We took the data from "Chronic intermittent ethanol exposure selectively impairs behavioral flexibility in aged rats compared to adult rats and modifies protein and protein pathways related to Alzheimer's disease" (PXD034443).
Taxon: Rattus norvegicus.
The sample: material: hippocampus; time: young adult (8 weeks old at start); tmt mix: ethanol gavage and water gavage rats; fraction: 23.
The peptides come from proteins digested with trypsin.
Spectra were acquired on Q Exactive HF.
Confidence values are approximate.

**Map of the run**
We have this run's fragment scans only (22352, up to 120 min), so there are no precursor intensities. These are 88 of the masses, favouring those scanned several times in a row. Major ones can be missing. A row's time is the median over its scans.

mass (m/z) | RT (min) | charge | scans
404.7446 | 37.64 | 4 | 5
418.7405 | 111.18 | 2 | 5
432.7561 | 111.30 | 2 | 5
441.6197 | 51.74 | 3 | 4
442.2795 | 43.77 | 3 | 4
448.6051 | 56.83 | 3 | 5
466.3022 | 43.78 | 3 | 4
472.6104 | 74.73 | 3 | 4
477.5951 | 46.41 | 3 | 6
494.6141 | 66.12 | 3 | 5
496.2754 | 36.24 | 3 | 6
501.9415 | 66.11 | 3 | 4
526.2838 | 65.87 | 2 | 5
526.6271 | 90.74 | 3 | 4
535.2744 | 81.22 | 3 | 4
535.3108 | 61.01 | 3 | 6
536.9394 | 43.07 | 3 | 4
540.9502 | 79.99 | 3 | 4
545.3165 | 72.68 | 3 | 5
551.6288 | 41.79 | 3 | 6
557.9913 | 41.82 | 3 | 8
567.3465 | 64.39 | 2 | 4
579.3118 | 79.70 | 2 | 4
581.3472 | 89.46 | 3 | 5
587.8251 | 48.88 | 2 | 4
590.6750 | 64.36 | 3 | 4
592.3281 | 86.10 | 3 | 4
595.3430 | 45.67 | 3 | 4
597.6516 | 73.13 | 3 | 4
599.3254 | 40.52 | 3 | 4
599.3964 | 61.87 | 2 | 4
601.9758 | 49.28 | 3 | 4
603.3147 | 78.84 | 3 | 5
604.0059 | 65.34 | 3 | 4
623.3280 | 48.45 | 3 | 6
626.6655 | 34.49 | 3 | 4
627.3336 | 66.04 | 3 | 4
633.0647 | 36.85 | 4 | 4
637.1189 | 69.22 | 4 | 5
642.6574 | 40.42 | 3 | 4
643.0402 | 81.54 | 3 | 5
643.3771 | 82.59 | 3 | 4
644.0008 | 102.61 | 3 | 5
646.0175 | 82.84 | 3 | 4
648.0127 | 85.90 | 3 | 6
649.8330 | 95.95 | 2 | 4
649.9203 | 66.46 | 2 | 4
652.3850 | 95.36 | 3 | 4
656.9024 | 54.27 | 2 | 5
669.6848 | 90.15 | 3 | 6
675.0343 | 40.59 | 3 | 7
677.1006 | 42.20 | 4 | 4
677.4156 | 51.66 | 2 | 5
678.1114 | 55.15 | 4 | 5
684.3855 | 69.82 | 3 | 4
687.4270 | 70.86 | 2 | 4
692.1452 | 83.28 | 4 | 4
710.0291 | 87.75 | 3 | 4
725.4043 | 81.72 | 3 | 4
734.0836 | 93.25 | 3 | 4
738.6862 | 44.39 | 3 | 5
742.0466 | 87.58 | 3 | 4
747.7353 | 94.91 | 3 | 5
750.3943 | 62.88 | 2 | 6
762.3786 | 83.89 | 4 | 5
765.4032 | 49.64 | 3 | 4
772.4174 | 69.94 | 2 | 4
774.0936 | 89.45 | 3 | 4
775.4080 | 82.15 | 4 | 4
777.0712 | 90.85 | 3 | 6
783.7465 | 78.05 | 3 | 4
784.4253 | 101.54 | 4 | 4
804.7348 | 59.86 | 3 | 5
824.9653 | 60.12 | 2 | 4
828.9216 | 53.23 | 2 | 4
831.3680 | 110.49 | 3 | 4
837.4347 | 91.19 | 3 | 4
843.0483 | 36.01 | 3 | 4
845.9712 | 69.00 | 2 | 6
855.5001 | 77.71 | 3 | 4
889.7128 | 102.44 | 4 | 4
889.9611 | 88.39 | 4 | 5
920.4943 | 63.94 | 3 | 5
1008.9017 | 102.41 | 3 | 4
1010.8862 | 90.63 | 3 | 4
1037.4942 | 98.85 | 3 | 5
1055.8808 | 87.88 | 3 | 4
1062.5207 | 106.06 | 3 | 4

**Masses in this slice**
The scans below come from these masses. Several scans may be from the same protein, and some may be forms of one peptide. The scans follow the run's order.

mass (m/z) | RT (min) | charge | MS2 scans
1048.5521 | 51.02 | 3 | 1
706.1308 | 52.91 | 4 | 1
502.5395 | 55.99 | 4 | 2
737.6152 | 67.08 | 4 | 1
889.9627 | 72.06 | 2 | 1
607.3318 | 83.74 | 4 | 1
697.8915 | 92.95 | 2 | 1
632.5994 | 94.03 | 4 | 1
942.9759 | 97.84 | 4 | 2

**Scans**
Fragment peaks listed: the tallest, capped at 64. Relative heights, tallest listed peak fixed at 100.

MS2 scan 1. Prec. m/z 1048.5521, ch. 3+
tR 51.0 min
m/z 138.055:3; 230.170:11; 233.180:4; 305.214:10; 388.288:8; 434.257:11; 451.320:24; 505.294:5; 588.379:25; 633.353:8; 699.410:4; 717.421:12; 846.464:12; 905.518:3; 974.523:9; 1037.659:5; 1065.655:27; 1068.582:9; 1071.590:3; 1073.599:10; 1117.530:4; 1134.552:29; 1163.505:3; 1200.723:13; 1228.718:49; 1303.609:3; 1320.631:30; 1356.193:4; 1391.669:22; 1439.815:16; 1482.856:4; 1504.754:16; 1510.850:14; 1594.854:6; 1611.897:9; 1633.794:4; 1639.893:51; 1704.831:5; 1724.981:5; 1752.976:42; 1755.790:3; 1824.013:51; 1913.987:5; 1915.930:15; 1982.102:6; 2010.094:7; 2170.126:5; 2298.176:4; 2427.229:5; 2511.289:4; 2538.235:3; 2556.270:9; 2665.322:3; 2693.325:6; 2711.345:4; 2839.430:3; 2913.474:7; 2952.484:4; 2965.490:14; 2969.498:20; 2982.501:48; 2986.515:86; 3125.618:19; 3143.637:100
Sequence: (+304.21)-EAQK(+304.21)YPNAELAWC(+57.02)QEEHK(+304.21)
Match confidence: almost certain, 99%
Not ruled out: none close
What each peak is: 305.214 = cleaved tag; 434.257 = b1; 451.320 = y1; 505.294 = b2; 588.379 = y2; 633.353 = b3; 699.410 = y3-H2O; 717.421 = y3; 846.464 = y4; 974.523 = y5; 1037.659 = a4; 1065.655 = b4; 1117.530 = y6-NH3; 1134.552 = y6; 1200.723 = a5; 1228.718 = b5; 1303.609 = y7-NH3; 1320.631 = y7; 1391.669 = y8; 1439.815 = b7; 1482.856 = a8; 1504.754 = y9; 1510.850 = b8; 1611.897 = a9; 1633.794 = y10; 1639.893 = b9; 1704.831 = y11; 1724.981 = a10; 1752.976 = b10; 1824.013 = b11; 1915.930 = y13; 1982.102 = a12; 2010.094 = b12; 2170.126 = b13; 2298.176 = b14; 2427.229 = b15; 2511.289 = y15; 2556.270 = b16; 2665.322 = a17; 2693.325 = b17; 3143.637 = precursor

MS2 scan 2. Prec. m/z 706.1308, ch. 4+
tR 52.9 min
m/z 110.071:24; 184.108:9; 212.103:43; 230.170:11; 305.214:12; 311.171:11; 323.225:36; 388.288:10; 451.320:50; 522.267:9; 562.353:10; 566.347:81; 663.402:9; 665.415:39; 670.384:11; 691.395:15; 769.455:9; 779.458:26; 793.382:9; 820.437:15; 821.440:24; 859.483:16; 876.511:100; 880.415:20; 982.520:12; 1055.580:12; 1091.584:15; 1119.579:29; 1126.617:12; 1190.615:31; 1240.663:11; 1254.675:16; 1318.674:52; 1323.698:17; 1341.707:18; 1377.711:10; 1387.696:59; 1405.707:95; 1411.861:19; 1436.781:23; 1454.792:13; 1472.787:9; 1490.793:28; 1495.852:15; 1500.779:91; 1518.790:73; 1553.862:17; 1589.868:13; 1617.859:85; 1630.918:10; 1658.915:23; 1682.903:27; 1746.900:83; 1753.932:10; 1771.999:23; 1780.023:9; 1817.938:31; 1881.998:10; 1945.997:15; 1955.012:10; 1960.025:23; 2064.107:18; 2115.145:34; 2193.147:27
Sequence: (+304.21)-SSLATM(+15.99)AHAQSLVEAQPNVDK(+304.21)
Match confidence: almost certain, 99%
Not ruled out: none close
What each peak is: 110.071 = imm(H); 184.108 = internal PN-CO; 212.103 = internal PN; 305.214 = cleaved tag; 311.171 = internal PNV; 451.320 = y1; 566.347 = y2; 663.402 = b4; 665.415 = y3; 779.458 = y4; 859.483 = y5-NH3; 876.511 = y5; 982.520 = b7; 1055.580 = b8-CH4SO; 1091.584 = a8; 1119.579 = b8; 1126.617 = b9-CH4SO; 1190.615 = b9; 1254.675 = b10-CH4SO; 1318.674 = b10; 1341.707 = b11-CH4SO; 1377.711 = a11; 1387.696 = b11-H2O; 1405.707 = b11; 1454.792 = b12-CH4SO; 1490.793 = a12; 1500.779 = b12-H2O; 1518.790 = b12; 1553.862 = b13-CH4SO; 1589.868 = a13; 1617.859 = b13; 1682.903 = b14-CH4SO; 1746.900 = b14; 1753.932 = b15-CH4SO; 1817.938 = b15; 1881.998 = b16-CH4SO; 1945.997 = b16

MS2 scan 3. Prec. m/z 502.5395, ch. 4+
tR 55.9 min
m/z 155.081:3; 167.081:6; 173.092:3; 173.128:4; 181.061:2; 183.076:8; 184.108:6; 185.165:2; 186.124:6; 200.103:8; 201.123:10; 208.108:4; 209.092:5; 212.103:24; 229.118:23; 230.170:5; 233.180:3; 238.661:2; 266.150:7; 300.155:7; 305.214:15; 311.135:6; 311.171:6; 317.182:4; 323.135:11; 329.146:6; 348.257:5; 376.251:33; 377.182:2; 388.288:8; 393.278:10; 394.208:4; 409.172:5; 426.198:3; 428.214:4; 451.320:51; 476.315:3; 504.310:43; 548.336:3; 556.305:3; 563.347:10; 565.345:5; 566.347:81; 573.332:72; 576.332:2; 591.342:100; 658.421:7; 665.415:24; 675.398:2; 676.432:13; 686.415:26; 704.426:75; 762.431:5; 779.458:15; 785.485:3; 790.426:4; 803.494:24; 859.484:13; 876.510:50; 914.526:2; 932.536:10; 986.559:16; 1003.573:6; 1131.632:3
Relative to scan 2, this peptide measures about 814.37 Da lighter. The peaks in common include that scan's y1, y2, y3, y4 and y5. Shifted by that mass: that scan's b9 to 376.251 (b1 here), b10 to 504.310 (b2 here), b11 to 591.342 (b3 here), b12 to 704.426 (b4 here), b13 to 803.494 (b5 here).
Sequence: (+304.21)-AQSLVEAQPNVDK(+304.21)
Match confidence: almost certain, 99%
Not ruled out: none close
What each peak is: 173.128 = internal SL-CO; 184.108 = internal PN-CO; 200.103 = internal AQ; 201.123 = internal SL; 212.103 = internal PN; 229.118 = internal VE; 300.155 = internal VEA; 305.214 = cleaved tag; 311.135 = internal EAQ-H2O; 311.171 = internal PNV; 329.146 = internal EAQ; 348.257 = a1; 376.251 = b1; 426.198 = internal EAQP; 428.214 = internal VEAQ; 451.320 = y1; 476.315 = a2; 504.310 = b2; 548.336 = y2-H2O; 563.347 = a3; 566.347 = y2; 573.332 = b3-H2O; 591.342 = b3; 665.415 = y3; 676.432 = a4; 686.415 = b4-H2O; 704.426 = b4; 762.431 = y4-NH3; 779.458 = y4; 785.485 = b5-H2O; 803.494 = b5; 859.484 = y5-NH3; 876.510 = y5; 914.526 = b6-H2O; 932.536 = b6; 1003.573 = b7; 1131.632 = b8

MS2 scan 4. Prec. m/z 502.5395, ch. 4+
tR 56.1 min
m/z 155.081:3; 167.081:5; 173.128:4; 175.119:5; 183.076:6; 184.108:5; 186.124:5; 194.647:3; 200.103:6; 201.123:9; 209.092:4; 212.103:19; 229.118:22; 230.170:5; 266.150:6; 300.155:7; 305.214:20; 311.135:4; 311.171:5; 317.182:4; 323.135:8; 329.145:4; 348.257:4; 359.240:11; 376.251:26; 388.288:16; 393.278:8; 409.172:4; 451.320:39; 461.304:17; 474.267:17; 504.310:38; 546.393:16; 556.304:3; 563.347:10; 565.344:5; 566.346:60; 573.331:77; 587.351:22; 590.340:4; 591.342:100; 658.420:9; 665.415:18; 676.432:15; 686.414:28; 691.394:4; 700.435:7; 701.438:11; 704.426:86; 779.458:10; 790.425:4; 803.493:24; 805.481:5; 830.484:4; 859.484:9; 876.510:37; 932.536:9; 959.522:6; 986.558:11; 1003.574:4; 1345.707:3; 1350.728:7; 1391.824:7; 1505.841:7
The same precursor as scan 3 and at about the same time. The peaks in common include that scan's b5, b6, b7, y1, y2, y3, y4 and y5.
Sequence: (+304.21)-AQSLVEAQPNVDK(+304.21)
Match confidence: almost certain, 99%
Not ruled out: none close
What each peak is: 173.128 = internal SL-CO; 184.108 = internal PN-CO; 200.103 = internal AQ; 201.123 = internal SL; 212.103 = internal PN; 229.118 = internal VE; 300.155 = internal VEA; 305.214 = cleaved tag; 311.135 = internal EAQ-H2O; 311.171 = internal PNV; 329.145 = internal EAQ; 348.257 = a1; 376.251 = b1; 451.320 = y1; 504.310 = b2; 563.347 = a3; 566.346 = y2; 573.331 = b3-H2O; 591.342 = b3; 665.415 = y3; 676.432 = a4; 686.414 = b4-H2O; 704.426 = b4; 779.458 = y4; 803.493 = b5; 859.484 = y5-NH3; 876.510 = y5; 932.536 = b6; 1003.574 = b7

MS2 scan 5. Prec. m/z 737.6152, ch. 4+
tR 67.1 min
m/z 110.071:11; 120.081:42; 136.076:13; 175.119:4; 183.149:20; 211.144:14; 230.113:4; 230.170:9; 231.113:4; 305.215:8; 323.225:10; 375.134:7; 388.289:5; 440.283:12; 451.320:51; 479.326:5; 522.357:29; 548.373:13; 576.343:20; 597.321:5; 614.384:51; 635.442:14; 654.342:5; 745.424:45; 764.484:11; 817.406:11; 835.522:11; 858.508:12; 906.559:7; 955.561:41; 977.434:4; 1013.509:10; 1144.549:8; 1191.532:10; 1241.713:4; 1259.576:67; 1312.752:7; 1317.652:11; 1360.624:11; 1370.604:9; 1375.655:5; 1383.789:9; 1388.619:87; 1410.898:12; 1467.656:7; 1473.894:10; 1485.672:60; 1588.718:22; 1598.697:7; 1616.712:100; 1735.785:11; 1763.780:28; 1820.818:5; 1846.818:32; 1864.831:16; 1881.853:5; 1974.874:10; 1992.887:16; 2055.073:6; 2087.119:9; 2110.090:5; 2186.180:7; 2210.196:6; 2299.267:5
Sequence: (+304.21)-RN(+0.98)GHNEMDEPMFTQPLMYK(+304.21)
Match confidence: highly likely, 90%
Not ruled out: (+304.21)-R(+0.98)NGHNEMDEPMFTQPLMYK(+304.21) (less likely, 5%)
What each peak is, taking the likeliest candidate: 110.071 = imm(H); 120.081 = imm(F); 136.076 = imm(Y); 183.149 = internal PL-CO; 211.144 = internal PL; 230.113 = internal TQ; 305.215 = cleaved tag; 375.134 = internal NEM; 451.320 = y1; 576.343 = b2; 614.384 = y2; 745.424 = y3; 858.508 = y4; 955.561 = y5; 1013.509 = b6; 1144.549 = b7; 1259.576 = b8; 1360.624 = a9; 1370.604 = b9-H2O; 1388.619 = b9; 1467.656 = b10-H2O; 1485.672 = b10; 1588.718 = a11; 1598.697 = b11-H2O; 1616.712 = b11; 1735.785 = a12; 1763.780 = b12; 1846.818 = b13-H2O; 1864.831 = b13; 1974.874 = b14-H2O; 1992.887 = b14

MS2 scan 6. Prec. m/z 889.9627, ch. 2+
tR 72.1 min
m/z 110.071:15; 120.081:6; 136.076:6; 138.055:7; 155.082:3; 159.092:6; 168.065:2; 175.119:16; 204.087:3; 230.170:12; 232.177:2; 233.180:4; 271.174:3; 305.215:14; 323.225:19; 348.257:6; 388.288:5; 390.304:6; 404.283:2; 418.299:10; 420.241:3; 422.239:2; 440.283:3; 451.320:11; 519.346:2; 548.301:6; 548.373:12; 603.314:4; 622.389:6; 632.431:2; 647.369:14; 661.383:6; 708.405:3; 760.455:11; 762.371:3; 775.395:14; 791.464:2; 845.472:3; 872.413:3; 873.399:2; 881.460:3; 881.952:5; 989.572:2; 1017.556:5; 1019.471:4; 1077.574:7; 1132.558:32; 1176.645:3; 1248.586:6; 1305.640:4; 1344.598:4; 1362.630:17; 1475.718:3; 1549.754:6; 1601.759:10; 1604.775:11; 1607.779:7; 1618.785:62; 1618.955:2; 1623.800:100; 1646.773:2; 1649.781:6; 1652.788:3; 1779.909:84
Sequence: (+304.21)-INDLEQC(+57.02)QWIR
Match confidence: almost certain, 99%
Not ruled out: none close
What each peak is: 159.092 = imm(W); 175.119 = y1; 271.174 = y2-NH3; 305.215 = cleaved tag; 390.304 = a1; 418.299 = b1; 647.369 = b3; 760.455 = b4; 762.371 = y5; 873.399 = y6-NH3; 1017.556 = b6; 1019.471 = y7; 1132.558 = y8; 1305.640 = b8; 1344.598 = y10-NH3

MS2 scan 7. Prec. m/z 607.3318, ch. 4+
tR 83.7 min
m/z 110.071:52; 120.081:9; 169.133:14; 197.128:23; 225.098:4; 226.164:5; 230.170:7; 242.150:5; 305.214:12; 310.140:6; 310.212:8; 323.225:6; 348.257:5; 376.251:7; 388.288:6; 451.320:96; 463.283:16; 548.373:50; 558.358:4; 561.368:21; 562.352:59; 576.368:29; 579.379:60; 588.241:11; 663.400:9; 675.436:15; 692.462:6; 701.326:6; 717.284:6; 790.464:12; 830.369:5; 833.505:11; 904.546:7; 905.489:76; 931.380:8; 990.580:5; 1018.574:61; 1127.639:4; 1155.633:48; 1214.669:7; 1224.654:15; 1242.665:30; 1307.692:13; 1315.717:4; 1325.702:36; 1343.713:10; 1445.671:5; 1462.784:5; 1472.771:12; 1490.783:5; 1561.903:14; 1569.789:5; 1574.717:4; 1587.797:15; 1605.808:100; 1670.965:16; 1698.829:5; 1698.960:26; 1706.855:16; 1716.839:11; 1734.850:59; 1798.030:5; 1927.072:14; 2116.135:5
Sequence: (+304.21)-ASIVDDIHSTFDELQK(+304.21)
Match confidence: almost certain, 99%
Not ruled out: none close
What each peak is: 110.071 = imm(H); 120.081 = imm(F); 225.098 = internal HS; 226.164 = y1(2+); 242.150 = internal LQ; 305.214 = cleaved tag; 348.257 = a1; 376.251 = b1; 451.320 = y1; 463.283 = b2; 548.373 = a3; 558.358 = b3-H2O; 561.368 = y2-H2O; 562.352 = y2-NH3; 576.368 = b3; 579.379 = y2; 675.436 = b4; 692.462 = y3; 790.464 = b5; 905.489 = b6; 990.580 = a7; 1018.574 = b7; 1127.639 = a8; 1155.633 = b8; 1214.669 = a9; 1224.654 = b9-H2O; 1242.665 = b9; 1315.717 = a10; 1325.702 = b10-H2O; 1343.713 = b10; 1462.784 = a11; 1472.771 = b11-H2O; 1490.783 = b11; 1587.797 = b12-H2O; 1605.808 = b12; 1706.855 = a13; 1716.839 = b13-H2O; 1734.850 = b13

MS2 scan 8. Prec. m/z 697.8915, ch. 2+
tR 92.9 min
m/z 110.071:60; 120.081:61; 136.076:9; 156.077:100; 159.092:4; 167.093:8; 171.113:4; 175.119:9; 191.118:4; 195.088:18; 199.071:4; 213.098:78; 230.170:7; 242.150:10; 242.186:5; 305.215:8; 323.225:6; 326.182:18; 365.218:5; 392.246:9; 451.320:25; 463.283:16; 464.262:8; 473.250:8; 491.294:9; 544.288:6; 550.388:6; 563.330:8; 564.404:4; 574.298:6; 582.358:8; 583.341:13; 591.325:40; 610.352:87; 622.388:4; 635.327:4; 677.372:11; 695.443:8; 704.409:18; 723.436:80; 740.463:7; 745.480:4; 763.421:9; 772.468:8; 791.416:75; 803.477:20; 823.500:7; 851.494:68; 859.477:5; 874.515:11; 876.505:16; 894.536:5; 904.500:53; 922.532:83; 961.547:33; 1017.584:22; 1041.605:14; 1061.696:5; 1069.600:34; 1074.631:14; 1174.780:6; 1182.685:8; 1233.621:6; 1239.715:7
Sequence: (+304.21)-SAFLQAFLGH
Match confidence: almost certain, 99%
Not ruled out: none close
What each peak is: 110.071 = imm(H); 120.081 = imm(F); 156.077 = y1; 171.113 = internal LG; 195.088 = y2-H2O; 213.098 = y2; 242.150 = internal LQ; 305.215 = cleaved tag; 326.182 = y3; 392.246 = b1; 463.283 = b2; 473.250 = y4; 544.288 = y5; 582.358 = a3; 610.352 = b3; 695.443 = a4; 723.436 = b4; 823.500 = a5; 851.494 = b5; 894.536 = a6; 922.532 = b6; 1041.605 = a7; 1069.600 = b7; 1182.685 = b8; 1239.715 = b9

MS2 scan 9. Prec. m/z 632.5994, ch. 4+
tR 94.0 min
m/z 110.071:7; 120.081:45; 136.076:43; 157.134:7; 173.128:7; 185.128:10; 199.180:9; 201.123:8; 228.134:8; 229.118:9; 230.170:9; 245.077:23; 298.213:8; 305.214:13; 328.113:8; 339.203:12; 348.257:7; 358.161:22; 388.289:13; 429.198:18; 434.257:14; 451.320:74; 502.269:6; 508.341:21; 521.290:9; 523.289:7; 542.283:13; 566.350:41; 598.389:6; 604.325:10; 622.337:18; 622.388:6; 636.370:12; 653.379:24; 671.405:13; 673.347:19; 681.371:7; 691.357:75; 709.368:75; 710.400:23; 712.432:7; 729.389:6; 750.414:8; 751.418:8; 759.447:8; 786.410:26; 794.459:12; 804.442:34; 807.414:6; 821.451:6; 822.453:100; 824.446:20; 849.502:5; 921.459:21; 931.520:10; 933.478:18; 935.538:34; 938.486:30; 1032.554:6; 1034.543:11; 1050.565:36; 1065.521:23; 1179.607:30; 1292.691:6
Sequence: (+304.21)-ESTSLLDELALINNGSDK(+304.21)
Match confidence: almost certain, 99%
Not ruled out: none close
What each peak is: 157.134 = internal LA-CO; 173.128 = internal SL-CO; 185.128 = internal LA; 201.123 = internal SL; 228.134 = internal IN; 229.118 = internal LD; 245.077 = internal DE; 298.213 = internal LAL; 305.214 = cleaved tag; 358.161 = internal LDE; 429.198 = internal DELA; 434.257 = b1; 451.320 = y1; 521.290 = b2; 566.350 = y2; 604.325 = b3-H2O; 622.337 = b3; 653.379 = y3; 681.371 = a4; 691.357 = b4-H2O; 709.368 = b4; 710.400 = y4; 794.459 = a5; 804.442 = b5-H2O; 807.414 = y5-NH3; 822.453 = b5; 824.446 = y5; 921.459 = y6-NH3; 935.538 = b6; 938.486 = y6; 1032.554 = b7-H2O; 1034.543 = y7-NH3; 1050.565 = b7; 1179.607 = b8; 1292.691 = b9

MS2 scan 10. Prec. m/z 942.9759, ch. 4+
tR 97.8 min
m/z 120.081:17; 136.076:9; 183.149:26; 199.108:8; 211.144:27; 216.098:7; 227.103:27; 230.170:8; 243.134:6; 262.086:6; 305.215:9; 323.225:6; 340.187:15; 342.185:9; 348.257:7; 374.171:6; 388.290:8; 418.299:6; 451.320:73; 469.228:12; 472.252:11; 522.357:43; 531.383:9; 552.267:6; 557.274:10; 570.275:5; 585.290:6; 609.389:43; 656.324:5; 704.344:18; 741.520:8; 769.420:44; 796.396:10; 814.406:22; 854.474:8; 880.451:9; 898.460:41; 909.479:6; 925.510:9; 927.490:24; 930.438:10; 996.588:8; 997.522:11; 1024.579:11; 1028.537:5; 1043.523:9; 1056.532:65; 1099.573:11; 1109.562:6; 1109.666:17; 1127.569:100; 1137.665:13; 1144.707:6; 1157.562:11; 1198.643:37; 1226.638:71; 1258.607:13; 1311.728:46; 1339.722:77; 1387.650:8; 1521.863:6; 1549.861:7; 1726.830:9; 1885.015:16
Sequence: SDLRPGSTIEAVLPIMSQFPEIETC(+57.02)VEC(+57.02)SAK(+304.21)
Match confidence: almost certain, 99%
Not ruled out: none close
What each peak is: 120.081 = imm(F); 183.149 = internal LP-CO; 199.108 = internal PE-CO; 211.144 = internal LP; 216.098 = internal SQ; 227.103 = internal PE; 243.134 = internal IE; 262.086 = internal TC(+57.02); 305.215 = cleaved tag; 340.187 = internal PEI; 342.185 = internal PIM; 374.171 = internal FPE; 451.320 = y1; 469.228 = internal PEIE; 472.252 = b4; 522.357 = y2; 557.274 = internal PIMSQ; 570.275 = y7-H2O(2+); 585.290 = internal PGSTIE; 609.389 = y3; 704.344 = internal PIMSQF; 769.420 = y4; 796.396 = b8-H2O; 814.406 = b8; 880.451 = y5-H2O; 898.460 = y5; 909.479 = b9-H2O; 927.490 = b9; 997.522 = y6; 1028.537 = a10; 1056.532 = b10; 1099.573 = a11; 1109.562 = b11-H2O; 1127.569 = b11; 1157.562 = y7; 1198.643 = a12; 1226.638 = b12; 1258.607 = y8; 1311.728 = a13; 1339.722 = b13; 1387.650 = y9; 1521.863 = a15; 1549.861 = b15; 1726.830 = y12

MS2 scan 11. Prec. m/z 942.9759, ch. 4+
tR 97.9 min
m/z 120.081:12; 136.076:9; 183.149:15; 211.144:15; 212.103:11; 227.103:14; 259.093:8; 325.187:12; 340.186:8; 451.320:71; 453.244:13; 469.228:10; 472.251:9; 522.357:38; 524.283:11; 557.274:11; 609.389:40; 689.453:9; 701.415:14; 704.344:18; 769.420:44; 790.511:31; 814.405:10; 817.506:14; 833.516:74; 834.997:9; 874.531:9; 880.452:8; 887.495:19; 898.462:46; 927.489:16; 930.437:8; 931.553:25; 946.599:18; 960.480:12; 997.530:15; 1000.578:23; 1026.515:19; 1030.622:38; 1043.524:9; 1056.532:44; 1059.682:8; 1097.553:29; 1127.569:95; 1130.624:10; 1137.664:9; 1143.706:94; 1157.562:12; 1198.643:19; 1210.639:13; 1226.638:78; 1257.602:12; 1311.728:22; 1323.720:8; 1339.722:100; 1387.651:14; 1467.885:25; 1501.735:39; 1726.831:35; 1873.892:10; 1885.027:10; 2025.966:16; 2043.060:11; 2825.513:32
The same precursor as scan 10 and at about the same time. Shared peaks include that scan's y2, y3, y4, y5, y6, y7, y9 and y12.
Sequence: SDLRPGSTIEAVLPIMSQFPEIETC(+57.02)VEC(+57.02)SAK(+304.21)
Match confidence: almost certain, 99%
Not ruled out: none close
What each peak is: 120.081 = imm(F); 183.149 = internal LP-CO; 211.144 = internal LP; 227.103 = internal PE; 340.186 = internal PEI; 451.320 = y1; 469.228 = internal PEIE; 472.251 = b4; 522.357 = y2; 557.274 = internal PIMSQ; 609.389 = y3; 704.344 = internal PIMSQF; 769.420 = y4; 814.405 = b8; 880.452 = y5-H2O; 898.462 = y5; 927.489 = b9; 997.530 = y6; 1056.532 = b10; 1127.569 = b11; 1157.562 = y7; 1198.643 = a12; 1226.638 = b12; 1311.728 = a13; 1339.722 = b13; 1387.651 = y9; 1726.831 = y12; 1873.892 = y13; 2043.060 = b19

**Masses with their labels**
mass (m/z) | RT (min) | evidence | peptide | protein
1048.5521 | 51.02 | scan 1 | (+304.21)-EAQK(+304.21)YPNAELAWC(+57.02)QEEHK(+304.21) | Ogdh
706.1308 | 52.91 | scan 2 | (+304.21)-SSLATM(+15.99)AHAQSLVEAQPNVDK(+304.21) | Ogdh
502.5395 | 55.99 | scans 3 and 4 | (+304.21)-AQSLVEAQPNVDK(+304.21) | Ogdh
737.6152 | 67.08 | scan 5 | (+304.21)-RN(+0.98)GHNEMDEPMFTQPLMYK(+304.21) (site uncertain) | Ogdh
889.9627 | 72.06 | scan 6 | (+304.21)-INDLEQC(+57.02)QWIR | Ogdh
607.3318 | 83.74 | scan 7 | (+304.21)-ASIVDDIHSTFDELQK(+304.21) | Trim2
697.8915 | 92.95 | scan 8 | (+304.21)-SAFLQAFLGH | Rhot2
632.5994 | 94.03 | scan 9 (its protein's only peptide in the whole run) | (+304.21)-ESTSLLDELALINNGSDK(+304.21) | Sestd1 (rests on one peptide)
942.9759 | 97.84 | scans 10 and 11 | SDLRPGSTIEAVLPIMSQFPEIETC(+57.02)VEC(+57.02)SAK(+304.21) | Rhot2

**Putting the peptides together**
- Scans 1, 2, 3, 4, 5 and 6: 5 peptides of 2-oxoglutarate dehydrogenase complex component E1 (Ogdh, Q5XI78). These scans cover residues 102-122, 225-235, 510-528 and 944-961 of its 1023 residues.
- Scans 8, 10 and 11: 2 peptides of Mitochondrial Rho GTPase 2 (Rhot2, Q7TSA0). These scans cover residues 120-150 and 431-440 of its 622 residues.